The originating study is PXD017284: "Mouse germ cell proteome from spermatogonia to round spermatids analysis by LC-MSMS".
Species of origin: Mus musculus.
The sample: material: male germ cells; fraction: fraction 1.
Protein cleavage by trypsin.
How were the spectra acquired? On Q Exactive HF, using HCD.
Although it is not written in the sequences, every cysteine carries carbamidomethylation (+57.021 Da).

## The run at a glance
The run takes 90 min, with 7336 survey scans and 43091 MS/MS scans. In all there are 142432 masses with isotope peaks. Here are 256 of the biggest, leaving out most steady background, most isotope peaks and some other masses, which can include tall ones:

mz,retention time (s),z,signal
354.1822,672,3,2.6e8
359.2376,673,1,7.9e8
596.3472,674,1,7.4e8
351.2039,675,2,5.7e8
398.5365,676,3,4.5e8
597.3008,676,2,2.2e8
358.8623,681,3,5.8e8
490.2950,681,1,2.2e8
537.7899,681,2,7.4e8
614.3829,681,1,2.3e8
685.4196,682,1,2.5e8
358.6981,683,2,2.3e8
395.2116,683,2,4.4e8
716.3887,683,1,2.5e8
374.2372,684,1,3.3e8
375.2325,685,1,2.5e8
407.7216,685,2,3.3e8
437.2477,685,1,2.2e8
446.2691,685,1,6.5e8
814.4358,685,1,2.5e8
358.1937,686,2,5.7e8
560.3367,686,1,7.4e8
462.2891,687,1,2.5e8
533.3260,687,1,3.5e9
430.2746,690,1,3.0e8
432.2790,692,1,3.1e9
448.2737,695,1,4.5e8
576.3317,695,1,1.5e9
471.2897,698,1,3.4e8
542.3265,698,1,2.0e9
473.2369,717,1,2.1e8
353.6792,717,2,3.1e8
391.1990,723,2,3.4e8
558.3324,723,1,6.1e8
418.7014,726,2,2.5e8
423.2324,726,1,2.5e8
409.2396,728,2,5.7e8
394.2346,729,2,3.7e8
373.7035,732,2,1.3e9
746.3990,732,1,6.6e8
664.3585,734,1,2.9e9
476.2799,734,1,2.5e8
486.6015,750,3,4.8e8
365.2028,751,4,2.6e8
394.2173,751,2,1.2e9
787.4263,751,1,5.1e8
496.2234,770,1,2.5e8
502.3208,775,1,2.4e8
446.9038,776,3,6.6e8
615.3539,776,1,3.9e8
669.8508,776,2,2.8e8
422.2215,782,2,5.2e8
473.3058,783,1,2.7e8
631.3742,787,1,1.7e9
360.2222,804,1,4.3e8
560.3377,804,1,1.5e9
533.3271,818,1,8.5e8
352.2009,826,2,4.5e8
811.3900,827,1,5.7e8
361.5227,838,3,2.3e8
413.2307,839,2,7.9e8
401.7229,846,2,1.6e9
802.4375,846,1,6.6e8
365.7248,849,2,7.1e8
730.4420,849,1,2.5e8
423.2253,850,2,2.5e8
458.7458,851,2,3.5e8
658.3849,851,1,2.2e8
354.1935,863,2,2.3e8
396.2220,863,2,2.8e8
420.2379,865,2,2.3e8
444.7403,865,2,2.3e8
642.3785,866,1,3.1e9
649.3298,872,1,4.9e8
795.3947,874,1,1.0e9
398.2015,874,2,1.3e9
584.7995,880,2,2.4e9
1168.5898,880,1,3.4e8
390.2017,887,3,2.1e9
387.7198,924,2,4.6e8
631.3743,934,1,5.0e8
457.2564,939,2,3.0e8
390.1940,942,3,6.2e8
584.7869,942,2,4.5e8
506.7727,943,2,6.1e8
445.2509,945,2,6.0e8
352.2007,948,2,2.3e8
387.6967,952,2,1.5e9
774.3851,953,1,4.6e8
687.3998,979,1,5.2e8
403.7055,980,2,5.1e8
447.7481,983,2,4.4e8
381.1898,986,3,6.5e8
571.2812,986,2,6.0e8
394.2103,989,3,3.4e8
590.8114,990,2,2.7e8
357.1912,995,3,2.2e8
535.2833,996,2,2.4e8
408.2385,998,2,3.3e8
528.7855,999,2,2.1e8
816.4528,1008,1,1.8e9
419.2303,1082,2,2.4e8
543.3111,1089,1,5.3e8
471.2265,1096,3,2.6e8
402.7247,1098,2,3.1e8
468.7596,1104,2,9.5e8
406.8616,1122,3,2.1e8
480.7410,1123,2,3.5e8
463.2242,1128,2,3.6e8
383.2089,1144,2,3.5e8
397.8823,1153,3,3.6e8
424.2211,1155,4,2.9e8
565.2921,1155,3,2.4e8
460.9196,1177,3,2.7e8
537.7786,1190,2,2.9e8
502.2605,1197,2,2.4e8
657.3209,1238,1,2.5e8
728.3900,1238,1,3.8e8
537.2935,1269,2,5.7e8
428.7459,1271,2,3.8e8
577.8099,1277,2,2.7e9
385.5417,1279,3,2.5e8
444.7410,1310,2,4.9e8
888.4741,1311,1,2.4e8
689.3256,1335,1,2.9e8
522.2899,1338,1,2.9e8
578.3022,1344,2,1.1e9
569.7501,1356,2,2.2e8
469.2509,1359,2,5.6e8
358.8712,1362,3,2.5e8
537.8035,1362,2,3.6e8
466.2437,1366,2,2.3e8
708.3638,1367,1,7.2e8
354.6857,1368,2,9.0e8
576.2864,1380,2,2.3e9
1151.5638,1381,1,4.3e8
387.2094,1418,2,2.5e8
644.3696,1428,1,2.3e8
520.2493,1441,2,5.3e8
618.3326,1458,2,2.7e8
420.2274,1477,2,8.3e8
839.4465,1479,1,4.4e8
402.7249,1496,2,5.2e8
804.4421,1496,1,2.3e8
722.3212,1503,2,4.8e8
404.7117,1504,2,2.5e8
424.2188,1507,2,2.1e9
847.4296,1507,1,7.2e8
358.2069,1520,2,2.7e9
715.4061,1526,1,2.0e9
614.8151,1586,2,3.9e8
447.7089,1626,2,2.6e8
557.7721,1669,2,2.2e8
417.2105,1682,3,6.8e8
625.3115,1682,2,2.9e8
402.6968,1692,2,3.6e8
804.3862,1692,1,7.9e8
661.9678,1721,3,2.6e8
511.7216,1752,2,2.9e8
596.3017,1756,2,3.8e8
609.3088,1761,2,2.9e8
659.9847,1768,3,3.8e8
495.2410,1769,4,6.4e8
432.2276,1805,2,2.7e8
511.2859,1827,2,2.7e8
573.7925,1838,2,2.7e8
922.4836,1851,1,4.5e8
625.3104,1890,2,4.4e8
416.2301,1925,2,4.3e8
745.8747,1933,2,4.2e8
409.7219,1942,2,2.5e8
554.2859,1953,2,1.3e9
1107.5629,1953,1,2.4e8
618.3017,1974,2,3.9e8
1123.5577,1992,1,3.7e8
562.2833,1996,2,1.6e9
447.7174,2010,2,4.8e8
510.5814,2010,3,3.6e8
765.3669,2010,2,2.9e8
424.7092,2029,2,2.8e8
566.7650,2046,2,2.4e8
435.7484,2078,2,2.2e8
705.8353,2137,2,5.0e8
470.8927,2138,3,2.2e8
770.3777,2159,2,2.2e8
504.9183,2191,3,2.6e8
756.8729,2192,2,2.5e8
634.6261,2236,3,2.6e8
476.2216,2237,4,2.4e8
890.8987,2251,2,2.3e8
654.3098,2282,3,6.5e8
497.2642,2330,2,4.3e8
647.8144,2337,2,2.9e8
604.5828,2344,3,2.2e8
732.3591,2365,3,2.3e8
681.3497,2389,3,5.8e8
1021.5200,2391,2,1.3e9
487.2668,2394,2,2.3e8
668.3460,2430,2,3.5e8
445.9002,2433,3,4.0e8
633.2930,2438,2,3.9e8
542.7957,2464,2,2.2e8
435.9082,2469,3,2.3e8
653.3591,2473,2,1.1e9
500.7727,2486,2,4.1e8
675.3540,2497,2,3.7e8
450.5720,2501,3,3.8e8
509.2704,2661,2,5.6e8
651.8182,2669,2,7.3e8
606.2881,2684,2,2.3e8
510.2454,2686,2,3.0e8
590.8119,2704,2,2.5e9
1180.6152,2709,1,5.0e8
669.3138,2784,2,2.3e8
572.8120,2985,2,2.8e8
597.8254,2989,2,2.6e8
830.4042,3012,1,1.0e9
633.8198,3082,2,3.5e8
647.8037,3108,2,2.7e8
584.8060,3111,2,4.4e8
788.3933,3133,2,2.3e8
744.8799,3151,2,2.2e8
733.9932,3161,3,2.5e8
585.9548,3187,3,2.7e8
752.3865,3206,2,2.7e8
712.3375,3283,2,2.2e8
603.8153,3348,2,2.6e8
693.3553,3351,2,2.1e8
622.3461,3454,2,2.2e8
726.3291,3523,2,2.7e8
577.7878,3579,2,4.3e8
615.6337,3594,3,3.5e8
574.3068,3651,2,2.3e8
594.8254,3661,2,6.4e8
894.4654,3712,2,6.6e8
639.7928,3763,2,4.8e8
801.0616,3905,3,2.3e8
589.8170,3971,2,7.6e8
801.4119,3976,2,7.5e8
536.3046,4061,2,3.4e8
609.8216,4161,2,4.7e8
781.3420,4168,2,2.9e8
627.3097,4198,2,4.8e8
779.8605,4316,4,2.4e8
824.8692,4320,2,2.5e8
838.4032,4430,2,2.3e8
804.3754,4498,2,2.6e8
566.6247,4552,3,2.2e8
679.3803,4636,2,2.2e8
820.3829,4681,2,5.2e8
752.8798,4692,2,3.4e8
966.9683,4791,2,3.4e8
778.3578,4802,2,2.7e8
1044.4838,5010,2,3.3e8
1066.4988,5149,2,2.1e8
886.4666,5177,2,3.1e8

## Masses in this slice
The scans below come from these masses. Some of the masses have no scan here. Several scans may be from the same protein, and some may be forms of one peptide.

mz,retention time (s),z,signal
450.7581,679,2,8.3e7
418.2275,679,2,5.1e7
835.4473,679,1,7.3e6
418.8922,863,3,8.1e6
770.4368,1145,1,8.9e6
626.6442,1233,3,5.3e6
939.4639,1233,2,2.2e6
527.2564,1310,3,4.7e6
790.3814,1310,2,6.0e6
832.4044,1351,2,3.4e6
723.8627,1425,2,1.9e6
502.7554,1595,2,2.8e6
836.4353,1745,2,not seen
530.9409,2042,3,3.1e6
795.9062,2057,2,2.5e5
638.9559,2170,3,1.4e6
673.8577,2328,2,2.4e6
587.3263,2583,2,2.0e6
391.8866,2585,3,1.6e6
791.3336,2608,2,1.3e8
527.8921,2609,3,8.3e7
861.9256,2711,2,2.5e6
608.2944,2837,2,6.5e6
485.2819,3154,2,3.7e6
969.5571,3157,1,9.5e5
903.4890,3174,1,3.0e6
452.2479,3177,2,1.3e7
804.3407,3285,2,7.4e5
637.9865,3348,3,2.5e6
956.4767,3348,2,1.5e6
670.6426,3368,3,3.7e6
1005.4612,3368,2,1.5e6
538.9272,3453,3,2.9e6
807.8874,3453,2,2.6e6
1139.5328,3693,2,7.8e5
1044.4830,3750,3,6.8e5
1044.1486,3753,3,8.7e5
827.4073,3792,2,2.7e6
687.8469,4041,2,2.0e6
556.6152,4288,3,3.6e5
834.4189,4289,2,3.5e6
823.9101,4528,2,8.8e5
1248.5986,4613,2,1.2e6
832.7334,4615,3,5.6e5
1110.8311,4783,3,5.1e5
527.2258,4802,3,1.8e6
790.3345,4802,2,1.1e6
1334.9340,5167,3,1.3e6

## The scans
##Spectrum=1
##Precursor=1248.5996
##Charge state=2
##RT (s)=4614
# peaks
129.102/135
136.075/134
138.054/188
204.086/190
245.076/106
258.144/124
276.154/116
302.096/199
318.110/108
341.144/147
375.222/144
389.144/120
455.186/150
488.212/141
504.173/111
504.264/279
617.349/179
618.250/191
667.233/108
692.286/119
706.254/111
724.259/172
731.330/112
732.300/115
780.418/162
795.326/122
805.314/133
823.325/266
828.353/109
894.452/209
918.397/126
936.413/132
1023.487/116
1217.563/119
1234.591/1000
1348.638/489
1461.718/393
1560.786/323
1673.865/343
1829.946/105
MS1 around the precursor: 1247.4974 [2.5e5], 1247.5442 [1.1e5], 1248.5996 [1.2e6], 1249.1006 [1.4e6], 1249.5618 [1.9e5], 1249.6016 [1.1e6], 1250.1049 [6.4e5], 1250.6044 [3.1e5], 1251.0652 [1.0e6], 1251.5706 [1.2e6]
Peak assignments:
276.154 → y2
375.222 → y3
504.264 → y4
617.349 → y5
780.418 → y6
894.452 → y7
1023.487 → y8
1234.591 → y10
1348.638 → y11
1461.718 → y12
1560.786 → y13
1673.865 → y14
1829.946 → y16
318.110 → b3
504.173 → b5
667.233 → b6
724.259 → b7
823.325 → b8
936.413 → b9
129.102 → y1-H2O
258.144 → y2-H2O
1217.563 → y10-NH3
706.254 → b7-H2O
805.314 → b8-H2O
918.397 → b9-H2O
795.326 → a8
245.076 → int(DE)
302.096 → int(DEG)
341.144 → int(PNE)
455.186 → int(NPNE)
618.250 → int(PNENY)
731.330 → int(PNENYI)
136.075 → imm Y
Best match: AMDEGYGVIVLNPNENYIEVEK - near certain
Source protein: Cotranscriptional regulator ARB2A (Arb2a, Q3TNH5)

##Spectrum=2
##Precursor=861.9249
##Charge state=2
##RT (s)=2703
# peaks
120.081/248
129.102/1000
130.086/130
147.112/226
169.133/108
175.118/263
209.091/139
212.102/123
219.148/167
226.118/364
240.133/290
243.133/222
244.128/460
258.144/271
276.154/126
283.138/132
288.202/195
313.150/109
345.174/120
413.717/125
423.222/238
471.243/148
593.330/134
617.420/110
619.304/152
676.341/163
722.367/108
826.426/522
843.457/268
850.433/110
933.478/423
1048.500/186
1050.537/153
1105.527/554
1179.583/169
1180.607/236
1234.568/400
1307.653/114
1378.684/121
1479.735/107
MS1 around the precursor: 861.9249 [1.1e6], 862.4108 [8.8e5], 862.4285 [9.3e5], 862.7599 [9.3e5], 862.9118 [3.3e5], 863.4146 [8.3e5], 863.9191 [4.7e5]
Peak assignments:
147.112 → y1
276.154 → y2
423.222 → y3
593.330 → y5
722.367 → y6
850.433 → y7
1050.537 → y9
1179.583 → y10
1307.653 → y11
1378.684 → y12
1479.735 → y13
244.128 → b2
345.174 → b3
129.102 → y1-H2O
130.086 → y1-NH3
258.144 → y2-H2O
226.118 → b2-H2O
120.081 → imm F
Best match: DKTAQETVQEGIFEK - near certain
Source protein: M-phase phosphoprotein 8 (Mphosph8, Q3TYA6)

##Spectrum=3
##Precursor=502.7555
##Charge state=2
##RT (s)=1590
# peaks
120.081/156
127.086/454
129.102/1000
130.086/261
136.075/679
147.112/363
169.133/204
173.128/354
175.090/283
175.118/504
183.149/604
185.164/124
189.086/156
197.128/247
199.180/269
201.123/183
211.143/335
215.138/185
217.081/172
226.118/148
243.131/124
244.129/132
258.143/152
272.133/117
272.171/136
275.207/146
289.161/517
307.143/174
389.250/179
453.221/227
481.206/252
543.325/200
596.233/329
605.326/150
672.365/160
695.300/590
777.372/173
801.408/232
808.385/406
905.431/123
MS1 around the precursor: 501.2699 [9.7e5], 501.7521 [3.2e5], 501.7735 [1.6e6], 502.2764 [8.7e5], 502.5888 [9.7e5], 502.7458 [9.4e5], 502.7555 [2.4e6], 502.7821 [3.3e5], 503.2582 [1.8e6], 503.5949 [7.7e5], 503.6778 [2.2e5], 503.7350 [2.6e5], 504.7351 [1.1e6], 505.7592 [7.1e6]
Peak assignments:
147.112 → y1
307.143 → y2
481.206 → y4
596.233 → y5
695.300 → y6
808.385 → y7
905.431 → y8
453.221 → y8++
197.128 → b2
129.102 → y1-H2O
130.086 → y1-NH3
169.133 → a2
Best match: VPLVDSSCK - near certain
Source protein: Melanoma-associated antigen B4 (Mageb4, A2A9R3)

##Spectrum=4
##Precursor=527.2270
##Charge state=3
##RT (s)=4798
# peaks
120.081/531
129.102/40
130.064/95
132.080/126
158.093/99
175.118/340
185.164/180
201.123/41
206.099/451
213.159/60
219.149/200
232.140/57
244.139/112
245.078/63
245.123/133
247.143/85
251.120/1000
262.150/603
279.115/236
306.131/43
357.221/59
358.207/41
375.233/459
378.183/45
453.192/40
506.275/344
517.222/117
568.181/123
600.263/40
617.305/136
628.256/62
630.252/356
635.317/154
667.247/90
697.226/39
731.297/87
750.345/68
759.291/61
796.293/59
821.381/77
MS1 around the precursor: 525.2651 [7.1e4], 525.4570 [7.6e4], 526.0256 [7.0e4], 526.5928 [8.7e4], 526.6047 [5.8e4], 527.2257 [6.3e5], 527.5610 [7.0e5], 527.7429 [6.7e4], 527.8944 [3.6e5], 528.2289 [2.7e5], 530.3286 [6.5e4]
Peak assignments:
175.118 → y1
262.150 → y2
375.233 → y3
506.275 → y4
635.317 → y5
750.345 → y6
821.381 → y7
279.115 → b2
378.183 → b3
630.252 → b5
759.291 → b6
158.093 → y1-NH3
244.139 → y2-H2O
245.123 → y2-NH3
357.221 → y3-H2O
358.207 → y3-NH3
617.305 → y5-H2O
251.120 → a2
731.297 → a6
185.164 → int(VL-CO)
201.123 → int(LS)
213.159 → int(VL)
219.149 → int(FV-CO)
245.078 → int(DE)
247.143 → int(FV)
120.081 → imm F
Best match: MFVLDEADEMLSR and an aluminium ion in place of three protons (+23.958 Da), position not fixed by the fragments - very likely
Source protein: Eukaryotic initiation factor 4A-I (Eif4a1, P60843) (or a close relative)

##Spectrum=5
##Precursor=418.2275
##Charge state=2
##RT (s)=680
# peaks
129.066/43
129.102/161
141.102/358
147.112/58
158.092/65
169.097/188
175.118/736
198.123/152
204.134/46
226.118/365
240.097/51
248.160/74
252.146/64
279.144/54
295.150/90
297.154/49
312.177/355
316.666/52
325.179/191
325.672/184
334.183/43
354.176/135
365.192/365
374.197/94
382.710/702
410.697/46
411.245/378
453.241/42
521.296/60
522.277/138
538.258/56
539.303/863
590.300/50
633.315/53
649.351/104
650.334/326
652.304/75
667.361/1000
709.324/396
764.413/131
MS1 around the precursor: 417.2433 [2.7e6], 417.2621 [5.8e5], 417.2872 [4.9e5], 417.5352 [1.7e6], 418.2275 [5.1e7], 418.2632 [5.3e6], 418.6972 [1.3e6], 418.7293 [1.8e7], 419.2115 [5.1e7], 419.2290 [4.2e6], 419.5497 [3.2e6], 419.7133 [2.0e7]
Peak assignments:
175.118 → y1
312.177 → y2
411.245 → y3
539.303 → y4
667.361 → y5
334.183 → y5++
764.413 → y6
382.710 → y6++
169.097 → b2
297.154 → b3
158.092 → y1-NH3
295.150 → y2-NH3
521.296 → y4-H2O
522.277 → y4-NH3
650.334 → y5-NH3
325.672 → y5-NH3++
374.197 → y6-NH3++
279.144 → b3-H2O
141.102 → a2
198.123 → int(PQ-CO)
226.118 → int(PQ)
354.176 → int(PQQ)
365.192 → int(QVH)
453.241 → int(PQQV)
590.300 → int(PQQVH)
Best match: APQQVHR - near certain
Source protein: Adenylosuccinate lyase (Adsl, P54822)

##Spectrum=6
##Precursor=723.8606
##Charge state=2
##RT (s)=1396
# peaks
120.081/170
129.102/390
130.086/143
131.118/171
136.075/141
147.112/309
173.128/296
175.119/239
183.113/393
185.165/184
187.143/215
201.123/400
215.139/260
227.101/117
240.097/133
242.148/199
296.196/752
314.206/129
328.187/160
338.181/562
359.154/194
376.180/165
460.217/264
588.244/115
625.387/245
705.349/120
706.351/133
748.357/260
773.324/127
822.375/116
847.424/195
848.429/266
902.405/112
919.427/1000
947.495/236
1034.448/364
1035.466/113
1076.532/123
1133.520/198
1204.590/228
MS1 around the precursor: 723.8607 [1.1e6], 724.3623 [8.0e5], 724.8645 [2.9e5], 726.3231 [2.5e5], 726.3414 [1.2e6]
Peak assignments:
147.112 → y1
822.375 → y7
919.427 → y8
460.217 → y8++
1034.448 → y9
1133.520 → y10
201.123 → b2
314.206 → b3
129.102 → y1-H2O
130.086 → y1-NH3
902.405 → y8-NH3
183.113 → b2-H2O
296.196 → b3-H2O
173.128 → a2
187.143 → int(TL-CO)
215.139 → int(TL)
328.187 → int(LVD)
588.244 → int(PSCKD)
Best match: VTLVDPSCKDNAK - near certain
Source protein: Melanoma-associated antigen B4 (Mageb4, A2A9R3)

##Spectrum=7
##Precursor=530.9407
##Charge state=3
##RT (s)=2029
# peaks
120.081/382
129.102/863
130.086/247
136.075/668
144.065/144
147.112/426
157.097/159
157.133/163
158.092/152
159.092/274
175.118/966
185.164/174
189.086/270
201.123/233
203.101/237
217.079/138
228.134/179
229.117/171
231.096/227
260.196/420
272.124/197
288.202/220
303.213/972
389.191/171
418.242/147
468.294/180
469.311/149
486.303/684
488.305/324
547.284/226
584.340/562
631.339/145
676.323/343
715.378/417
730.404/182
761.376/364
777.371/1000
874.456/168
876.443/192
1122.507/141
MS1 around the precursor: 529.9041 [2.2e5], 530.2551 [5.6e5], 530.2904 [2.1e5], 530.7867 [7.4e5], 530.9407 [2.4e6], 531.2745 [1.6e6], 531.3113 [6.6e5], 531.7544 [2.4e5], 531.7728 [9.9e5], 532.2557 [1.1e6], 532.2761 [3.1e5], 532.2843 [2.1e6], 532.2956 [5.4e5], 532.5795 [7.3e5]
Peak assignments:
175.118 → y1
303.213 → y2
418.242 → y3
547.284 → y4
676.323 → y5
777.371 → y6
389.191 → y6++
876.443 → y7
1122.507 → y9
469.311 → b5
584.340 → b6
715.378 → b7
158.092 → y1-NH3
129.102 → int(GV-CO)
157.097 → int(GV)
201.123 → int(VT)
203.101 → int(TE-CO)
228.134 → int(GVA)
229.117 → int(IN(deam))
231.096 → int(TE)
Best match: KGVAIN(deam)MVTEEDKR - near certain
Source protein: Eukaryotic initiation factor 4A-I (Eif4a1, P60843)

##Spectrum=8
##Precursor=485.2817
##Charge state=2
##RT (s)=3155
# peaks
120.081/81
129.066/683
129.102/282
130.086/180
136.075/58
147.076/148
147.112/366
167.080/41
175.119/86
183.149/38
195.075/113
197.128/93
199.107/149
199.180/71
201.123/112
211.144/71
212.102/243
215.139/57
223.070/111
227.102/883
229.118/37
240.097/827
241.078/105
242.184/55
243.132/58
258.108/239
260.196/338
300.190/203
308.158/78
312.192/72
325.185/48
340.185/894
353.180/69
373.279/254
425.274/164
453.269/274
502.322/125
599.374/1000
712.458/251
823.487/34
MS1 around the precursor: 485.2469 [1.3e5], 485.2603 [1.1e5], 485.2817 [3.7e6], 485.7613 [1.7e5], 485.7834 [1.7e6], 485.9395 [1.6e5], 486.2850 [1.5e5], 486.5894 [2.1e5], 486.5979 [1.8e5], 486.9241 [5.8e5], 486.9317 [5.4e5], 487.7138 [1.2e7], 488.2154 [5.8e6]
Peak assignments:
147.112 → y1
260.196 → y2
373.279 → y3
502.322 → y4
599.374 → y5
300.190 → y5++
712.458 → y6
258.108 → b2
129.102 → y1-H2O
130.086 → y1-NH3
242.184 → y2-H2O
823.487 → y7-NH3
240.097 → b2-H2O
241.078 → b2-NH3
353.180 → b3-H2O
183.149 → int(LP-CO)
199.107 → int(PE-CO)
211.144 → int(LP)
215.139 → int(EI-CO)
227.102 → int(PE)
243.132 → int(EI)
340.185 → int(LPE)
453.269 → int(LPEI)
Best match: EQLPEILK - near certain
Source protein: Melanoma-associated antigen B4 (Mageb4, A2A9R3)

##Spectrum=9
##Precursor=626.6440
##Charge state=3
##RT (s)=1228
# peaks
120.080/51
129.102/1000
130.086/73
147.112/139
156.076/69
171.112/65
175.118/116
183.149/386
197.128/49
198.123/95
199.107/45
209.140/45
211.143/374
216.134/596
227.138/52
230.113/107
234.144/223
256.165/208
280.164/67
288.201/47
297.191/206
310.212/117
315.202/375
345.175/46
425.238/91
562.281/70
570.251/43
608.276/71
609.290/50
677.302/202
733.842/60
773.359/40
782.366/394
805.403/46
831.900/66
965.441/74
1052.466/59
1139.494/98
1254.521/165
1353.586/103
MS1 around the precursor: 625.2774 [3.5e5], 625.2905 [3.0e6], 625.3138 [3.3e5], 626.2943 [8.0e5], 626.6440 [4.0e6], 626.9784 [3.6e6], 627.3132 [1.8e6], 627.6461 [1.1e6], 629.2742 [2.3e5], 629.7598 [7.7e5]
Peak assignments:
147.112 → y1
234.144 → y2
562.281 → y5
677.302 → y6
805.403 → y7
965.441 → y8
1052.466 → y9
1139.494 → y10
570.251 → y10++
1254.521 → y11
1353.586 → y12
733.842 → y13++
782.366 → y14++
831.900 → y15++
216.134 → b2
315.202 → b3
129.102 → y1-H2O
130.086 → y1-NH3
345.175 → y3-H2O
773.359 → y14-H2O++
198.123 → b2-H2O
199.107 → b2-NH3
297.191 → b3-H2O
183.149 → int(PL-CO)
197.128 → int(VP)
211.143 → int(PL)
310.212 → int(VPL)
425.238 → int(PLVD)
Best match: SKVPLVDSSCKDQAESK - near certain
Source protein: Melanoma-associated antigen B4 (Mageb4, A2A9R3)

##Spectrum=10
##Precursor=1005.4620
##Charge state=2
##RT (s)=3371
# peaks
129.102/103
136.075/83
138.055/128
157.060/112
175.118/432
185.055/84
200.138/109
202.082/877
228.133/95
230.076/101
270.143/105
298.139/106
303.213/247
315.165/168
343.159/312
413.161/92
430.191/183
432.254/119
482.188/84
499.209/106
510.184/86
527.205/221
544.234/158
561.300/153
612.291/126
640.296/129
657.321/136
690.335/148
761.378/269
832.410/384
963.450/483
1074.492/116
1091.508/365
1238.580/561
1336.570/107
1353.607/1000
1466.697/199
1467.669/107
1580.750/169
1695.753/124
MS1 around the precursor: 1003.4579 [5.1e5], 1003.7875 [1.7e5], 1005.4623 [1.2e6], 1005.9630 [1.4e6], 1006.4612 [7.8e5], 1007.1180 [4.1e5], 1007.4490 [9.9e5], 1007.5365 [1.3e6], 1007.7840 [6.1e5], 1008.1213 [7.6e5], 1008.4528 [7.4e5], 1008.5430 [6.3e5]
Peak assignments:
175.118 → y1
303.213 → y2
432.254 → y3
561.300 → y4
690.335 → y5
761.378 → y6
832.410 → y7
963.450 → y8
1091.508 → y9
1238.580 → y10
1353.607 → y11
1466.697 → y12
1580.750 → y13
1695.753 → y14
202.082 → b2
315.165 → b3
430.191 → b4
544.234 → b5
657.321 → b6
1074.492 → y9-NH3
1336.570 → y11-NH3
185.055 → b2-NH3
298.139 → b3-NH3
413.161 → b4-NH3
527.205 → b5-NH3
640.296 → b6-NH3
200.138 → int(NL-CO)
228.133 → int(NL)
230.076 → int(N(deam)N)
343.159 → int(NLN(deam))
Best match: SNLN(deam)NIDFQMAAEEEKR - near certain
Source protein: Adenylosuccinate lyase (Adsl, P54822)

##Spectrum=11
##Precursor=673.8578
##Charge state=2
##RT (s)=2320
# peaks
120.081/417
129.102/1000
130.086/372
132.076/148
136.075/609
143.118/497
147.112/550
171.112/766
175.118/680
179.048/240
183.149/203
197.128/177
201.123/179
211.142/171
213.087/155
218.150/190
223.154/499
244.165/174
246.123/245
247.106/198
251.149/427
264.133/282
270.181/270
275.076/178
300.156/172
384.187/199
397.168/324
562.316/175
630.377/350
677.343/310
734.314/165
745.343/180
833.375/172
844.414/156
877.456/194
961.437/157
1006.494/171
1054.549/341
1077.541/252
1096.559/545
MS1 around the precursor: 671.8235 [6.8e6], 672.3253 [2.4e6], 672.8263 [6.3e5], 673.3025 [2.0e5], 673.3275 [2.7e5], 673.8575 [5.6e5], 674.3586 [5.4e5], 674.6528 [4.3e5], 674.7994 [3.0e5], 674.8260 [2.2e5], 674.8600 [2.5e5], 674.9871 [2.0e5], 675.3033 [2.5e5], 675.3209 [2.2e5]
Peak assignments:
147.112 → y1
562.316 → y5
677.343 → y6
877.456 → y8
1006.494 → y9
1077.541 → y10
171.112 → b2
270.181 → b3
129.102 → y1-H2O
130.086 → y1-NH3
143.118 → a2
300.156 → int(VAE)
Best match: AVVAESLN(deam)NTSIK - very likely
Source protein: Replication factor C subunit 1 (Rfc1, P35601)

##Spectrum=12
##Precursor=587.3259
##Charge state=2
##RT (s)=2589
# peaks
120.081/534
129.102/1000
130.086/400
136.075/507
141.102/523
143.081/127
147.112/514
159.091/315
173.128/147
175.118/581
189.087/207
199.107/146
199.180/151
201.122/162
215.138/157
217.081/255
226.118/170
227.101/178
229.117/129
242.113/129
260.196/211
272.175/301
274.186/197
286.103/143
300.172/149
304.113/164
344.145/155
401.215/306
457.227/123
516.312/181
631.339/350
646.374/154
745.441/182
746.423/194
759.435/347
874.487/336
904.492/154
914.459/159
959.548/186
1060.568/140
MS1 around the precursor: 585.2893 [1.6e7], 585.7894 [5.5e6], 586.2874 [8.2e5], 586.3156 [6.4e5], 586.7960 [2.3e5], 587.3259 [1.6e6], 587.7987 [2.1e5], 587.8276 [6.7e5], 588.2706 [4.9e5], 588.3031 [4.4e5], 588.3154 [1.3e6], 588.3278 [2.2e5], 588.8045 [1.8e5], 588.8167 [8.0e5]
Peak assignments:
147.112 → y1
260.196 → y2
646.374 → y5
745.441 → y6
874.487 → y7
1060.568 → y8
300.172 → b2
914.459 → b7
129.102 → y1-H2O
130.086 → y1-NH3
272.175 → a2
401.215 → a3
159.091 → imm W
Best match: IWEVKEELK - near certain
Source protein: M-phase phosphoprotein 8 (Mphosph8, Q3TYA6)
Looks chimeric with: SESLKDVLER, 2+, precursor 588.31. Ions: y1 175.118, b2 217.081, b3 304.113, y4 516.312, y5 631.339, y6 759.435, y8 959.548

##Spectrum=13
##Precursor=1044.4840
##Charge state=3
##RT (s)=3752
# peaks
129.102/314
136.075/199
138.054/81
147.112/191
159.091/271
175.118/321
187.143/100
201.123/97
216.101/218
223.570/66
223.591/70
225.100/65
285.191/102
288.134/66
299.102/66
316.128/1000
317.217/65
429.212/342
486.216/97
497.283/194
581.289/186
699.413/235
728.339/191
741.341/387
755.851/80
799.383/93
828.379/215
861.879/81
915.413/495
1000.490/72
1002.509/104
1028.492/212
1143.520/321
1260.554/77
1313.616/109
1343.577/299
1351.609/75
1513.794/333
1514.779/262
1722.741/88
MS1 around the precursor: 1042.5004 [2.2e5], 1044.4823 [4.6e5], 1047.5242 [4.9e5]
Peak assignments:
175.118 → y1
741.341 → y7
828.379 → y8
915.413 → y9
1028.492 → y10
1143.520 → y11
1313.616 → y13
316.128 → b2
429.212 → b3
288.134 → a2
201.123 → int(IS)
159.091 → imm W
Best match: WEIIAEDETKETENQGLDISSPGMSGHR isolated at M+2 - very likely
Source protein: Transcription initiation factor TFIID subunit 7 (Taf7, Q9R1C0)

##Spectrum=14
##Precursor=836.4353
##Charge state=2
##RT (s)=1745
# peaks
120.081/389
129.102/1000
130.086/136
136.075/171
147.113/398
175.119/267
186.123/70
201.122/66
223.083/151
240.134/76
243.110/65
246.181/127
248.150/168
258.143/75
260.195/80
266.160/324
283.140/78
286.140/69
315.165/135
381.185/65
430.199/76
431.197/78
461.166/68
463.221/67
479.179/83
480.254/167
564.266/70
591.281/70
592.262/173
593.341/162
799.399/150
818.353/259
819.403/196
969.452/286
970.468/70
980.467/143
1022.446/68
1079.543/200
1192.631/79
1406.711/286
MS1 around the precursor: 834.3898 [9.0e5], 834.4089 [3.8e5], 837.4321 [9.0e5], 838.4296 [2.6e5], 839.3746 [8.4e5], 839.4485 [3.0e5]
Peak assignments:
147.113 → y1
260.195 → y2
980.467 → y8
1079.543 → y9
1192.631 → y10
1406.711 → y12
266.160 → b2
381.185 → b3
480.254 → b4
593.341 → b5
129.102 → y1-H2O
130.086 → y1-NH3
248.150 → b2-H2O
463.221 → b4-NH3
479.179 → int(EGEY)
136.075 → imm Y
Best match: HKDVIVNQEGEYIK - near certain
Source protein: Isoform 2 of Echinoderm microtubule-associated protein-like 4 (Eml4, Q3UMY5-2)

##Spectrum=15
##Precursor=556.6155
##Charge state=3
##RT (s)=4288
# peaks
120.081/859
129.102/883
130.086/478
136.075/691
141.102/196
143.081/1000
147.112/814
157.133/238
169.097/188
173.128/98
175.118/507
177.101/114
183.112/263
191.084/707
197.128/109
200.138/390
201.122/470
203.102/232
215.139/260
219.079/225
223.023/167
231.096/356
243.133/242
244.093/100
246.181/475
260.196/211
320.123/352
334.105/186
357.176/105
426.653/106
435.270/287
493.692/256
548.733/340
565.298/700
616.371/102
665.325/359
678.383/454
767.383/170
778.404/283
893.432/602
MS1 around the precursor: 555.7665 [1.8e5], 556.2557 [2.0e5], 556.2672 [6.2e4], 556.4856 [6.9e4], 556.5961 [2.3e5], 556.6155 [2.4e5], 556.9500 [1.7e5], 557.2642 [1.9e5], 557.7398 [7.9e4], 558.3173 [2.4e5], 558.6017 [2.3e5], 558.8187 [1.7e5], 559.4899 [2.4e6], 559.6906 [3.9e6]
Peak assignments:
147.112 → y1
246.181 → y2
565.298 → y5
678.383 → y6
231.096 → b2
129.102 → y1-H2O
130.086 → y1-NH3
203.102 → a2
320.123 → int(GFD)
120.081 → imm F
Best match: TELESTSEIIGFDVK - very likely
Source protein: M-phase phosphoprotein 8 (Mphosph8, Q3TYA6)

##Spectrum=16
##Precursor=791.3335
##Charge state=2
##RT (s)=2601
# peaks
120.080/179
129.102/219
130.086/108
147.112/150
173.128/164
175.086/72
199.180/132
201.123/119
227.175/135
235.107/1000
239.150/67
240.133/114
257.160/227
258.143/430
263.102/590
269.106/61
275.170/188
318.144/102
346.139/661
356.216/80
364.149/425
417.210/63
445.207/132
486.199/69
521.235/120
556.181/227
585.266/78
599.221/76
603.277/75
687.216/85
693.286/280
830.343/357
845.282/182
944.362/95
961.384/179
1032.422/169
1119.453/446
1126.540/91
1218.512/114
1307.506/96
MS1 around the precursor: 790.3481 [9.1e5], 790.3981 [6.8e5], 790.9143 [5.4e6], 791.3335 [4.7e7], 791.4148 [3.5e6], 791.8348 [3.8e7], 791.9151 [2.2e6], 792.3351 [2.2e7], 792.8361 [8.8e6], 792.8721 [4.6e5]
Peak assignments:
147.112 → y1
275.170 → y2
521.235 → y4
693.286 → y6
830.343 → y7
961.384 → y8
1032.422 → y9
1119.453 → y10
1218.512 → y11
263.102 → b2
364.149 → b3
1307.506 → b12
129.102 → y1-H2O
130.086 → y1-NH3
257.160 → y2-H2O
258.143 → y2-NH3
944.362 → y8-NH3
346.139 → b3-H2O
445.207 → b4-H2O
603.277 → b6-H2O
235.107 → a2
173.128 → int(TV-CO)
201.123 → int(TV)
269.106 → int(MH)
120.080 → imm F
Best match: DFTVSAMHGDMDQK - near certain
Source protein: Eukaryotic initiation factor 4A-I (Eif4a1, P60843)

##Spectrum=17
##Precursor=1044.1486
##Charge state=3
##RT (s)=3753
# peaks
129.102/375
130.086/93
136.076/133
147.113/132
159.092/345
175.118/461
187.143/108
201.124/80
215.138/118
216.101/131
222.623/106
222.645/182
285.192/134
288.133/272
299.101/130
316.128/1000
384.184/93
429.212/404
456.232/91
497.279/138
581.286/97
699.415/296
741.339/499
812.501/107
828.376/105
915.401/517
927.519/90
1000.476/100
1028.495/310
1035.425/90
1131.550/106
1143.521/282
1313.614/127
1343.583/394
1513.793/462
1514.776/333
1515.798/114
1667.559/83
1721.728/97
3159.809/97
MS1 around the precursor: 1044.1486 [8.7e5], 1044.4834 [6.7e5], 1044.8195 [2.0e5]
Peak assignments:
175.118 → y1
456.232 → y4
741.339 → y7
828.376 → y8
915.401 → y9
1028.495 → y10
1143.521 → y11
1313.614 → y13
316.128 → b2
429.212 → b3
288.133 → a2
201.124 → int(IS)
159.092 → imm W
Best match: WEIIAEDETKETENQGLDISSPGMSGHR isolated at M+1 - very likely
Source protein: Transcription initiation factor TFIID subunit 7 (Taf7, Q9R1C0)

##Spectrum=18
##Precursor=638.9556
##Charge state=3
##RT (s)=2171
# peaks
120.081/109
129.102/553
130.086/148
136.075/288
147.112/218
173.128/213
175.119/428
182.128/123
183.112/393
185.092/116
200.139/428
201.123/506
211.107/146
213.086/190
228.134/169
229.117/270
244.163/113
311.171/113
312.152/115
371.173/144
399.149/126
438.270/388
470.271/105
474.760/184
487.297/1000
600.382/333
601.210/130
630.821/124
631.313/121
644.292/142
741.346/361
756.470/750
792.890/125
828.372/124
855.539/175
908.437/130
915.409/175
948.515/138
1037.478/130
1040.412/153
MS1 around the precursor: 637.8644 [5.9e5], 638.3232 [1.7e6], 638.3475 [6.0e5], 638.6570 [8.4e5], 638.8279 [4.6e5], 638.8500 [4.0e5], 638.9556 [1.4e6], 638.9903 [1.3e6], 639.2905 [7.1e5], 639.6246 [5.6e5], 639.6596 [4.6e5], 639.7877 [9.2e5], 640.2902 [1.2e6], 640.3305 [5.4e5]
Peak assignments:
175.119 → y1
644.292 → y6
741.346 → y7
371.173 → y7++
828.372 → y8
915.409 → y9
213.086 → b2-H2O
Best match: ETENQGLDISSPGMSGHR - very likely
Source protein: Transcription initiation factor TFIID subunit 7 (Taf7, Q9R1C0)
Looks chimeric with: QVTPDGESDEVGVIPSKR, 3+, precursor 638.32. Ions: b2 228.134, y4 487.297, y5 600.382, y7 756.470, y8 855.539

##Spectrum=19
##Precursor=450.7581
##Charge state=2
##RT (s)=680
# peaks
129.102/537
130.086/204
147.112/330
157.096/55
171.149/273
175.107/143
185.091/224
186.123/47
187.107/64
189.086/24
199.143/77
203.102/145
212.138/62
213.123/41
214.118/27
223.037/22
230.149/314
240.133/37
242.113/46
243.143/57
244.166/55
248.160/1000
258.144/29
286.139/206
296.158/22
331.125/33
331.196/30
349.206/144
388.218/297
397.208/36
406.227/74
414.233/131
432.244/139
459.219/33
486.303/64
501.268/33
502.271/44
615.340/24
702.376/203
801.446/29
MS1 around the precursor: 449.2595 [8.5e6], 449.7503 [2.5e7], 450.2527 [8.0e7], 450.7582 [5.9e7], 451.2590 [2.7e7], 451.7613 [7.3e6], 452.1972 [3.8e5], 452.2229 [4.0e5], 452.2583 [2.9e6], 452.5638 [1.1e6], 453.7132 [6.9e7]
Peak assignments:
147.112 → y1
244.166 → y2
486.303 → y5
615.340 → y6
702.376 → y7
801.446 → y8
199.143 → b2
129.102 → y1-H2O
130.086 → y1-NH3
397.208 → b4-H2O
171.149 → a2
243.143 → int(GGK)
331.125 → int(SEGG)
Best match: VVSEGGKPK - near certain
Source protein: Heat shock-related 70 kDa protein 2 (Hspa2, P17156)

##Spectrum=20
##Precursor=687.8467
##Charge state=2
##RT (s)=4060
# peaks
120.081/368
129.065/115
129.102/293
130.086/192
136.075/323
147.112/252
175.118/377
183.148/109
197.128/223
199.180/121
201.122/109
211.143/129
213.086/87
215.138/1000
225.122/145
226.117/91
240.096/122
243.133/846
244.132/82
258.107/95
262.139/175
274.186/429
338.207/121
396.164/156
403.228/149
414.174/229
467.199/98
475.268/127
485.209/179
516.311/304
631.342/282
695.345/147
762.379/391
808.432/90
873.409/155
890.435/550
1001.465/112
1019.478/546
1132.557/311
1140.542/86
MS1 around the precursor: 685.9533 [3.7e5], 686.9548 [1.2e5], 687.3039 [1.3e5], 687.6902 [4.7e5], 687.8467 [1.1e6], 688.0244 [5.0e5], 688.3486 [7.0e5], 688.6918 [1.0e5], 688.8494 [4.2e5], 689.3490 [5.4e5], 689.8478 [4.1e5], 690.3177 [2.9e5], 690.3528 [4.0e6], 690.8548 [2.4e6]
Peak assignments:
175.118 → y1
274.186 → y2
403.228 → y3
516.311 → y4
631.342 → y5
762.379 → y6
890.435 → y7
1019.478 → y8
1132.557 → y9
243.133 → b2
873.409 → y7-NH3
1001.465 → y8-H2O
225.122 → b2-H2O
338.207 → b3-H2O
215.138 → a2
240.096 → int(EQ-H2O)
258.107 → int(EQ)
Best match: ELLEQMDLEVR - near certain
Source protein: Vesicle transport through interaction with t-SNAREs homolog 1A (Vti1a, O89116)

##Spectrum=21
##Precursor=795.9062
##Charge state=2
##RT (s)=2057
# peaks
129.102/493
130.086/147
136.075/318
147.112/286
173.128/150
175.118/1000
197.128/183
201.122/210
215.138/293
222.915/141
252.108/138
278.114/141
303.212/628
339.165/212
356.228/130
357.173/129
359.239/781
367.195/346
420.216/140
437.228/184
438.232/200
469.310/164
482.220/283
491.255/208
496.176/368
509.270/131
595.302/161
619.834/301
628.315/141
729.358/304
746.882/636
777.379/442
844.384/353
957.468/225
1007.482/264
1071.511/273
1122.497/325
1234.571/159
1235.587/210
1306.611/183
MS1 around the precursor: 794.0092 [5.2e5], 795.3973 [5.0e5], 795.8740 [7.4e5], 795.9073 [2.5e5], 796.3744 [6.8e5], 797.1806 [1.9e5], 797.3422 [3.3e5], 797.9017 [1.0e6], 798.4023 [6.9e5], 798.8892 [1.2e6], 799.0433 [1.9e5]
The same neutral mass as scan 7, at another charge and at about the same time. Recurring here: scan 7's b5, y1, y2 and y9.
Peak assignments:
175.118 → y1
303.212 → y2
1007.482 → y8
1122.497 → y9
1235.587 → y10
1306.611 → y11
356.228 → b4
469.310 → b5
Best match: KGVAIN(deam)MVTEEDKR - near certain
Source protein: Eukaryotic initiation factor 4A-I (Eif4a1, P60843)

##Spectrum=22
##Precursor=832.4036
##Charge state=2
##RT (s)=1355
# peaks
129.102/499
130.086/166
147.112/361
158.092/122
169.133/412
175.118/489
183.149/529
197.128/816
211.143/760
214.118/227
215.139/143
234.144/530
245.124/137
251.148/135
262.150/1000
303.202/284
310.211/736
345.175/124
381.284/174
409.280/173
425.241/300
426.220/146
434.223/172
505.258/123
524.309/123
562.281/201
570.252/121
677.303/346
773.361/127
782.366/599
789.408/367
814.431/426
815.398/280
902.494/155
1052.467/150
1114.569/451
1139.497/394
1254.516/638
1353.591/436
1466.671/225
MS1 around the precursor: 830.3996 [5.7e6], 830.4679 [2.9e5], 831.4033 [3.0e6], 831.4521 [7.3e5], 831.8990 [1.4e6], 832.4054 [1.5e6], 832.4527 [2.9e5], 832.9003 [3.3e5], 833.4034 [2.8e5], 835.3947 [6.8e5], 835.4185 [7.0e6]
Peak assignments:
147.112 → y1
234.144 → y2
434.223 → y4
562.281 → y5
677.303 → y6
1052.467 → y9
1139.497 → y10
570.252 → y10++
1254.516 → y11
1353.591 → y12
1466.671 → y13
782.366 → y14++
197.128 → b2
310.211 → b3
409.280 → b4
524.309 → b5
129.102 → y1-H2O
130.086 → y1-NH3
345.175 → y3-H2O
773.361 → y14-H2O++
169.133 → a2
381.284 → a4
183.149 → int(PL-CO)
211.143 → int(PL)
425.241 → int(PLVD)
Best match: VPLVDSSCKDQAESK isolated at M+1 - near certain
Source protein: Melanoma-associated antigen B4 (Mageb4, A2A9R3)

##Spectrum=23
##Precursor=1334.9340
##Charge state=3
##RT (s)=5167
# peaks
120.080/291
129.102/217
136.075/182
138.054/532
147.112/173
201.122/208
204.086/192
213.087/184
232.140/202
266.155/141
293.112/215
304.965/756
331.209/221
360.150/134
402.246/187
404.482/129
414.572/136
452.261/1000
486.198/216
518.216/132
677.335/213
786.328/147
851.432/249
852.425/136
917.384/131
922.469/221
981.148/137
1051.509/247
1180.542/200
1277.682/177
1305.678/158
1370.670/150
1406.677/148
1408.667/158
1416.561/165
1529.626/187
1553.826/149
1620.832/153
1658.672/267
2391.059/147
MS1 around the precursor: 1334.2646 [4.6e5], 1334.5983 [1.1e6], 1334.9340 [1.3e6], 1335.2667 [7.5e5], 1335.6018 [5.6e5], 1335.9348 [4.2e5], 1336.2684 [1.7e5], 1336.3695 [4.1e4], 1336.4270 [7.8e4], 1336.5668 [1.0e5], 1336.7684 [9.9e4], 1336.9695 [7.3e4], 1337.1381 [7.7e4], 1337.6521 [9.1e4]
Peak assignments:
147.112 → y1
452.261 → y4
851.432 → y8
922.469 → y9
1051.509 → y10
1180.542 → y11
1408.667 → y13
293.112 → b2
1416.561 → b12
1529.626 → b13
1658.672 → b14
129.102 → y1-H2O
677.335 → y6-H2O
201.122 → int(LS)
213.087 → int(DP)
120.080 → imm F
136.075 → imm Y
Best match: YEEGLVHN(deam)GWDDLEFLSDITEEDLEEAGVQDPAHK isolated at M+2 - very likely
Source protein: Phosphatidylinositol 3,4,5-trisphosphate 5-phosphatase 2 (Inppl1, Q6P549)

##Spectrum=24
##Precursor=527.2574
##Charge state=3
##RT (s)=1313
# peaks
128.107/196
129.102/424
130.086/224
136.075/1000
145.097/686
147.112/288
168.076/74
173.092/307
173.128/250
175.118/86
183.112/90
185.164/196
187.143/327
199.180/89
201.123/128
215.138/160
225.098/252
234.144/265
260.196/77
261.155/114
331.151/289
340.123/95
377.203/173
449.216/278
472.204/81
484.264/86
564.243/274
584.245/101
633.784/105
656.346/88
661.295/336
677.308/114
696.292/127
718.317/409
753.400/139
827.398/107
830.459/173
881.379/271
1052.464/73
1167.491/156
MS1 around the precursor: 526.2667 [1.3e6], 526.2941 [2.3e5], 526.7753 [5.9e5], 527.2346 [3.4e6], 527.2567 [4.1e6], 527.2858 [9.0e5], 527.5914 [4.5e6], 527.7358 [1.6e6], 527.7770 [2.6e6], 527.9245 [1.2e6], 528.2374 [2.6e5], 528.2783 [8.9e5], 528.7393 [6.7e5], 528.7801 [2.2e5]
Peak assignments:
147.112 → y1
234.144 → y2
677.308 → y6
1052.464 → y9
1167.491 → y10
584.245 → y10++
633.784 → y11++
201.123 → b2
129.102 → y1-H2O
130.086 → y1-NH3
173.092 → y3-H2O++
183.112 → b2-H2O
173.128 → a2
Best match: VTLVDSCKDQAESK - near certain
Source protein: Melanoma-associated antigen B4 (Mageb4, A2A9R3)

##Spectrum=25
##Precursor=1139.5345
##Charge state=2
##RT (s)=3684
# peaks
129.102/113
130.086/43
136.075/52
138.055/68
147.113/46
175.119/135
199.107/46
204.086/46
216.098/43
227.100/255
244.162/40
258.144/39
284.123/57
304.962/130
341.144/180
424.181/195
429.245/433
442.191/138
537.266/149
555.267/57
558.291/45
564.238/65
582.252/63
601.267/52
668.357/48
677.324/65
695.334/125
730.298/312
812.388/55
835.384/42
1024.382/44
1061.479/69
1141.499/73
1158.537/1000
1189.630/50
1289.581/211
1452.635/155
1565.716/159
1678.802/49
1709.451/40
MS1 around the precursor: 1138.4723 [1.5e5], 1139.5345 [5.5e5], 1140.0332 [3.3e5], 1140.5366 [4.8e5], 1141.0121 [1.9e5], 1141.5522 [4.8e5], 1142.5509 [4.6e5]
Peak assignments:
147.113 → y1
429.245 → y4
558.291 → y5
835.384 → y7
1061.479 → y9
1158.537 → y10
1289.581 → y11
1452.635 → y12
1565.716 → y13
1678.802 → y14
442.191 → b5
129.102 → y1-H2O
130.086 → y1-NH3
258.144 → y2-NH3
1141.499 → y10-NH3
424.181 → b5-H2O
582.252 → b7-H2O
695.334 → b8-H2O
199.107 → int(PE-CO)
216.098 → int(GGT)
227.100 → int(PE)
284.123 → int(PEG)
341.144 → int(PEN)
730.298 → int(PPENYE)
136.075 → imm Y
Best match: SAPEGGTIIYMPPENYEPGQK - near certain
Source protein: Receptor-interacting serine/threonine-protein kinase 2 (Ripk2, P58801)

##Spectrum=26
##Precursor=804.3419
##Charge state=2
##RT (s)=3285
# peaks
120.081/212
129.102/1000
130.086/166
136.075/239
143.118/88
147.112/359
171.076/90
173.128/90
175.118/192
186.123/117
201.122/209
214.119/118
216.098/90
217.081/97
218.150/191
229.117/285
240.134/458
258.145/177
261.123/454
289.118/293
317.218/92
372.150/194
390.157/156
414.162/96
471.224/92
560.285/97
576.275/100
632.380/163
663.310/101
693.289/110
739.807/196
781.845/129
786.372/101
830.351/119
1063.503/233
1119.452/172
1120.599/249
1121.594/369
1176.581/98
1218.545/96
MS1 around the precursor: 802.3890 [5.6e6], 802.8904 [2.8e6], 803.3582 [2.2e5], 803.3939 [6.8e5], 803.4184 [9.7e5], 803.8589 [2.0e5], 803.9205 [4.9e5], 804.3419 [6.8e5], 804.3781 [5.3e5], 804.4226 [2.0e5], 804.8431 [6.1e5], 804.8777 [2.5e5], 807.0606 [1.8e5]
Compared with scan 16, the neutral mass is about 26.02 Da heavier. Shared peaks include that scan's y1, y6, y7 and y10. Moved by the same mass: scan 16's b2 to 289.118.
Peak assignments:
147.112 → y1
693.289 → y6
830.351 → y7
1119.452 → y10
1218.545 → y11
289.118 → b2
576.275 → b5
129.102 → y1-H2O
130.086 → y1-NH3
258.145 → y2-NH3
372.150 → b3-H2O
471.224 → b4-H2O
261.123 → a2
120.081 → imm F
Best match: (+26)-DFTVSAMHGDMDQK - likely
Source protein: Eukaryotic initiation factor 4A-I (Eif4a1, P60843), if the peptide is right

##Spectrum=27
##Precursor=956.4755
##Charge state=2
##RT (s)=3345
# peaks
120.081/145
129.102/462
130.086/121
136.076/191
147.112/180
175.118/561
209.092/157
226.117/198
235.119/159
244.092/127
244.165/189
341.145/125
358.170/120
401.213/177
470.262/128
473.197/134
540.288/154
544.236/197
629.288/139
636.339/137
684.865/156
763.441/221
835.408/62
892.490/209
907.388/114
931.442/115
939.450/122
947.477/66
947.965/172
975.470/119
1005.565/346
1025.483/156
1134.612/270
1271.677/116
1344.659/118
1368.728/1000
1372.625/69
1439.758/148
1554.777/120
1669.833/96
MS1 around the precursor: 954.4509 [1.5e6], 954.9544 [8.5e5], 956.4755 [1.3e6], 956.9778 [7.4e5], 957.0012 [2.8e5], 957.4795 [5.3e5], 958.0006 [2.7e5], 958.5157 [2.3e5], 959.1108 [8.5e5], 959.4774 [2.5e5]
Peak assignments:
175.118 → y1
763.441 → y6
892.490 → y7
1005.565 → y8
1134.612 → y9
1271.677 → y10
636.339 → y10++
1368.728 → y11
684.865 → y11++
1439.758 → y12
1554.777 → y13
1669.833 → y14
835.408 → y14++
358.170 → b3
473.197 → b4
544.236 → b5
907.388 → b8
226.117 → b2-NH3
341.145 → b3-NH3
947.477 → p-H2O++
947.965 → p-NH3++
235.119 → int(PH)
120.081 → imm F
Best match: NKDDAPHELESQFILR - near certain
Source protein: Transcription initiation factor TFIID subunit 7 (Taf7, Q9R1C0)

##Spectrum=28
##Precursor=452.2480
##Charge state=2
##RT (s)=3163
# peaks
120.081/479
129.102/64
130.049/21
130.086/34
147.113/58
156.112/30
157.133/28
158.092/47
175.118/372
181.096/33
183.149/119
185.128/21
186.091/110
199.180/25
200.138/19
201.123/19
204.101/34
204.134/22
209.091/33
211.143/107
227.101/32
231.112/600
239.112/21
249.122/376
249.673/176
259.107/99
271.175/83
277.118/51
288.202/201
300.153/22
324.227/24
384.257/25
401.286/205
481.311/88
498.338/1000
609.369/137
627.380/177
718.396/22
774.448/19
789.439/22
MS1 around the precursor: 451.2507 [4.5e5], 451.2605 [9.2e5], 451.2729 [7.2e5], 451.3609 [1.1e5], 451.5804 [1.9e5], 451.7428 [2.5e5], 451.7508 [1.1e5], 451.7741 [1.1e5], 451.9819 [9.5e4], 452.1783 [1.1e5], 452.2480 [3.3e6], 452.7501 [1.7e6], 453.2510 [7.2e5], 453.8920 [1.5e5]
Peak assignments:
175.118 → y1
288.202 → y2
401.286 → y3
498.338 → y4
249.673 → y4++
627.380 → y5
774.448 → y6
277.118 → b2
158.092 → y1-NH3
271.175 → y2-NH3
384.257 → y3-NH3
481.311 → y4-NH3
609.369 → y5-H2O
259.107 → b2-H2O
249.122 → a2
183.149 → int(PL-CO)
209.091 → int(EP-H2O)
211.143 → int(PL)
227.101 → int(EP)
324.227 → int(PLL)
120.081 → imm F
Best match: EFEPLLR - near certain
Source protein: Phosphatidylinositol 3,4,5-trisphosphate 5-phosphatase 2 (Inppl1, Q6P549) (or a close relative)

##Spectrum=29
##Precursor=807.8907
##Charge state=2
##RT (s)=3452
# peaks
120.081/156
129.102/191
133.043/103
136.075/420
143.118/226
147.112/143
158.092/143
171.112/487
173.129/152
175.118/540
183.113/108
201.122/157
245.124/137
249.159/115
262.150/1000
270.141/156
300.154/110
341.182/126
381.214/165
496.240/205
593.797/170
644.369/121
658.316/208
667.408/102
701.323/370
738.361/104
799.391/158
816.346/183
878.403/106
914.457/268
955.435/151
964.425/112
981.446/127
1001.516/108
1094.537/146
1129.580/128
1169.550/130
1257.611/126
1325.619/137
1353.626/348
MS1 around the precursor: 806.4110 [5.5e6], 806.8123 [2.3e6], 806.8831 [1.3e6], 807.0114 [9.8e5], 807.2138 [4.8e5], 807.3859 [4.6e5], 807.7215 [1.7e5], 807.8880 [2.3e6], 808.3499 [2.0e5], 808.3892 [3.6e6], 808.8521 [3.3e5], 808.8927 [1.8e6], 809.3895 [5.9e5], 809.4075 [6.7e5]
Peak assignments:
175.118 → y1
262.150 → y2
701.323 → y5
816.346 → y6
593.797 → y9++
658.316 → y10++
171.112 → b2
300.154 → b3
914.457 → b8
1353.626 → b11
158.092 → y1-NH3
245.124 → y2-NH3
1169.550 → y9-NH3
143.118 → a2
120.081 → imm F
136.075 → imm Y
Best match: VAEETIRDYFESR - near certain
Source protein: M-phase phosphoprotein 8 (Mphosph8, Q3TYA6)

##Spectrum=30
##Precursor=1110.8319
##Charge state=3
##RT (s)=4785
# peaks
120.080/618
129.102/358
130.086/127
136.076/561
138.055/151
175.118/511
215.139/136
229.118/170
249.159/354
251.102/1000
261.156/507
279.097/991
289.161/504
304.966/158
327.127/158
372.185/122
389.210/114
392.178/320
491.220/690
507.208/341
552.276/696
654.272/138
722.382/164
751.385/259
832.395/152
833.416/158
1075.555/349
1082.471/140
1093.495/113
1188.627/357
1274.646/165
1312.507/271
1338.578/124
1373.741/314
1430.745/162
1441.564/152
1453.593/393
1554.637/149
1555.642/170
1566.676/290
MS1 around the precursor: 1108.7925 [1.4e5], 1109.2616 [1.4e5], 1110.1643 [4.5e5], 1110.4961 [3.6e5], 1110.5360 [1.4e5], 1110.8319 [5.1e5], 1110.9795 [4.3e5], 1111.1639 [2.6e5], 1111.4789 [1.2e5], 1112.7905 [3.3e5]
Peak assignments:
175.118 → y1
289.161 → y2
491.220 → y4
1082.471 → y9
1312.507 → y11
1441.564 → y12
1554.637 → y13
832.395 → b7
249.159 → a2
327.127 → int(PND)
120.080 → imm F
136.076 → imm Y
1555.642 → y13 iso1
Best match: YIESPLESESPNDSLILEDDSEDFISDNR isolated at M+2 - very likely
Source protein: M-phase phosphoprotein 8 (Mphosph8, Q3TYA6)

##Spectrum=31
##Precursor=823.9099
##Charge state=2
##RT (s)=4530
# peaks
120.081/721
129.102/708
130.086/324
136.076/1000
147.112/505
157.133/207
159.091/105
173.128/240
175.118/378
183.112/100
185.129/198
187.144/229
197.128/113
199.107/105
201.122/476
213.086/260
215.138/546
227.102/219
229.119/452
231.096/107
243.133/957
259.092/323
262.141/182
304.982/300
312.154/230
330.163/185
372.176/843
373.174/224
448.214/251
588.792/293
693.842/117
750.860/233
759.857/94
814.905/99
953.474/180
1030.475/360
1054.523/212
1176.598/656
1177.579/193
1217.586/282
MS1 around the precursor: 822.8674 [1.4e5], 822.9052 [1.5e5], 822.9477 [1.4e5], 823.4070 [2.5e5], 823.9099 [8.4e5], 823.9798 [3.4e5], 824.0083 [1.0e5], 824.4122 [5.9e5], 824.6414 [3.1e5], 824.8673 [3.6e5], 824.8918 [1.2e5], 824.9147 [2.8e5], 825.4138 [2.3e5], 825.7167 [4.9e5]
Peak assignments:
147.112 → y1
262.141 → y2
588.792 → y10++
243.133 → b2
372.176 → b3
129.102 → y1-H2O
130.086 → y1-NH3
373.174 → y3-H2O
693.842 → y12-H2O++
215.138 → a2
814.905 → p-H2O++
Best match: IEEVPELPLVVEDK and a calcium ion in place of two protons (+37.947 Da), position not fixed by the fragments - toss-up
Source protein: Large ribosomal subunit protein uL4 (Rpl4, Q9D8E6), if the peptide is right

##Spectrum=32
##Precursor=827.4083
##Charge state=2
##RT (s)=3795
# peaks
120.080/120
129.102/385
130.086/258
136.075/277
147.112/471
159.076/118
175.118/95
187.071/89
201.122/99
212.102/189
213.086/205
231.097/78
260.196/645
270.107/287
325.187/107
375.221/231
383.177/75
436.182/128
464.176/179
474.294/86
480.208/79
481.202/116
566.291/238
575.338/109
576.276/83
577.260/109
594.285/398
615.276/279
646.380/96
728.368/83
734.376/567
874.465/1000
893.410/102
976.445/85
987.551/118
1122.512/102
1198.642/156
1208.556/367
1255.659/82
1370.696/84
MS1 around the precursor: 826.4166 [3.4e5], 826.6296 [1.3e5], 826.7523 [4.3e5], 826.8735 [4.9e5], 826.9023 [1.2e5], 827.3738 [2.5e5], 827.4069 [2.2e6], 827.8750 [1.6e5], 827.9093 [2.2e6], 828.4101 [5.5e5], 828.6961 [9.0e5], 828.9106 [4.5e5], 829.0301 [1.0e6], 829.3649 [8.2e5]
Peak assignments:
147.112 → y1
260.196 → y2
375.221 → y3
474.294 → y4
575.338 → y5
646.380 → y6
874.465 → y8
987.551 → y9
1198.642 → y11
1255.659 → y12
1370.696 → y13
734.376 → y14++
187.071 → b2
129.102 → y1-H2O
130.086 → y1-NH3
159.076 → a2
201.122 → int(TV)
212.102 → int(PN)
213.086 → int(PN(deam))
270.107 → int(PN(deam)G)
325.187 → int(PNL)
481.202 → int(PN(deam)GPN)
594.285 → int(PN(deam)GPNL)
615.276 → int(PMATVD)
Best match: DAPN(deam)GPNLPMATVDIK - near certain
Source protein: Actin nucleation-promoting factor WASL (Wasl, Q91YD9)

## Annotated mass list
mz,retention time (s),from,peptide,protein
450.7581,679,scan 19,VVSEGGKPK,Hspa2
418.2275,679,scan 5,APQQVHR,Adsl
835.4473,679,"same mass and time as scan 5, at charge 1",APQQVHR,Adsl
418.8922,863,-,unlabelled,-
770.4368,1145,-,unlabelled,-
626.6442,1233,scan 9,SKVPLVDSSCKDQAESK,Mageb4
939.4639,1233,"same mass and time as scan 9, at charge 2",SKVPLVDSSCKDQAESK,Mageb4
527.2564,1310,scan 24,VTLVDSCKDQAESK,Mageb4
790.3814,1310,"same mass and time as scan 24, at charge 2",VTLVDSCKDQAESK,Mageb4
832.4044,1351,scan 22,VPLVDSSCKDQAESK isolated at M+1,Mageb4
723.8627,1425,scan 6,VTLVDPSCKDNAK,Mageb4
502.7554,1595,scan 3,VPLVDSSCK,Mageb4
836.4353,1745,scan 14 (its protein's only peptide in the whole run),HKDVIVNQEGEYIK,Eml4 (rests on one peptide)
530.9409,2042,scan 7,KGVAIN(deam)MVTEEDKR,Eif4a1
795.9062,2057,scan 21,KGVAIN(deam)MVTEEDKR,Eif4a1
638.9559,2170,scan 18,ETENQGLDISSPGMSGHR,Taf7
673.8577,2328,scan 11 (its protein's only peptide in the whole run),AVVAESLN(deam)NTSIK,Rfc1 (rests on one peptide)
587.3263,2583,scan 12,IWEVKEELK,Mphosph8
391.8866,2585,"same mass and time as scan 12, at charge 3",IWEVKEELK,Mphosph8
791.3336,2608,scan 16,DFTVSAMHGDMDQK,Eif4a1
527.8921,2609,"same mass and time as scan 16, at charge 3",DFTVSAMHGDMDQK,Eif4a1
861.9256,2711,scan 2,DKTAQETVQEGIFEK,Mphosph8
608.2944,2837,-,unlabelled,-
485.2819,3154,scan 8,EQLPEILK,Mageb4
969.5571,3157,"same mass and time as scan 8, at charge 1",EQLPEILK,Mageb4
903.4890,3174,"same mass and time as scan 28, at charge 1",EFEPLLR,Inppl1 (or a close relative)
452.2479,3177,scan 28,EFEPLLR,Inppl1 (or a close relative)
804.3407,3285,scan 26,(+26)-DFTVSAMHGDMDQK (uncertain),"Eif4a1, if the peptide is right"
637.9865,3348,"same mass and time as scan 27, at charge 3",NKDDAPHELESQFILR,Taf7
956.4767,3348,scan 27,NKDDAPHELESQFILR,Taf7
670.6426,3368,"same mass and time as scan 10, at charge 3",SNLN(deam)NIDFQMAAEEEKR,Adsl
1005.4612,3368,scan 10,SNLN(deam)NIDFQMAAEEEKR,Adsl
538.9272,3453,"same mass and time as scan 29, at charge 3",VAEETIRDYFESR,Mphosph8
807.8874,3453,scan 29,VAEETIRDYFESR,Mphosph8
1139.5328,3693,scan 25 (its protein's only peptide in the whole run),SAPEGGTIIYMPPENYEPGQK,Ripk2 (rests on one peptide)
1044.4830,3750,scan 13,WEIIAEDETKETENQGLDISSPGMSGHR isolated at M+2,Taf7
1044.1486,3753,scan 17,WEIIAEDETKETENQGLDISSPGMSGHR isolated at M+1,Taf7
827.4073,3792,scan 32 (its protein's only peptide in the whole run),DAPN(deam)GPNLPMATVDIK,Wasl (rests on one peptide)
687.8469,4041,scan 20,ELLEQMDLEVR,Vti1a
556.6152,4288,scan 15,TELESTSEIIGFDVK,Mphosph8
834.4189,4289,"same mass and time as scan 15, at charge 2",TELESTSEIIGFDVK,Mphosph8
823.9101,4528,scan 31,IEEVPELPLVVEDK with a calcium ion in place of two protons (+37.947 Da) (unlocalised) (only a guess),"Rpl4, if the peptide is right"
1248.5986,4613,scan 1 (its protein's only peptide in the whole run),AMDEGYGVIVLNPNENYIEVEK,Arb2a (rests on one peptide)
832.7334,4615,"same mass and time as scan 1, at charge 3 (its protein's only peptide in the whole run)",AMDEGYGVIVLNPNENYIEVEK,Arb2a (rests on one peptide)
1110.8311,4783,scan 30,YIESPLESESPNDSLILEDDSEDFISDNR isolated at M+2,Mphosph8
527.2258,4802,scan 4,MFVLDEADEMLSR with an aluminium ion in place of three protons (+23.958 Da); the site is not settled,Eif4a1 (or a close relative)
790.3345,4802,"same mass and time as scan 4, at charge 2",MFVLDEADEMLSR with an aluminium ion in place of three protons (+23.958 Da); the site is not settled,Eif4a1 (or a close relative)
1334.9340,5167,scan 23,YEEGLVHN(deam)GWDDLEFLSDITEEDLEEAGVQDPAHK isolated at M+2,Inppl1

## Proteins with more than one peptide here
- Scans 2, 12, 15, 29 and 30: 5 peptides of M-phase phosphoprotein 8 (Mphosph8, Q3TYA6). These scans cover residues 184-198, 203-211, 258-286, 297-311 and 727-739 of its 858 residues.
- Scans 3, 6, 8, 9, 22 and 24: 6 peptides of Melanoma-associated antigen B4 (Mageb4, A2A9R3). These scans cover residues 147-154, 368-380 and 395-425 of its 556 residues.
- Scans 4, 7, 16 and 21: 3 peptides of Eukaryotic initiation factor 4A-I (Eif4a1, P60843). These scans cover residues 178-190, 296-309 and 369-382 of its 406 residues. 1 of the peptides could also come from a close relative. Scan 26 may belong here too.
- Scans 5 and 10: 2 peptides of Adenylosuccinate lyase (Adsl, P54822). These scans cover residues 67-83 and 453-459 of its 484 residues.
- Scans 13, 17, 18 and 27: 3 peptides of Transcription initiation factor TFIID subunit 7 (Taf7, Q9R1C0). These scans cover residues 4-19 and 181-208 of its 341 residues.
- Scans 23 and 28: 2 peptides of Phosphatidylinositol 3,4,5-trisphosphate 5-phosphatase 2 (Inppl1, Q6P549). These scans cover residues 628-634 and 1212-1246 of its 1257 residues. 1 of the peptides could also come from a close relative.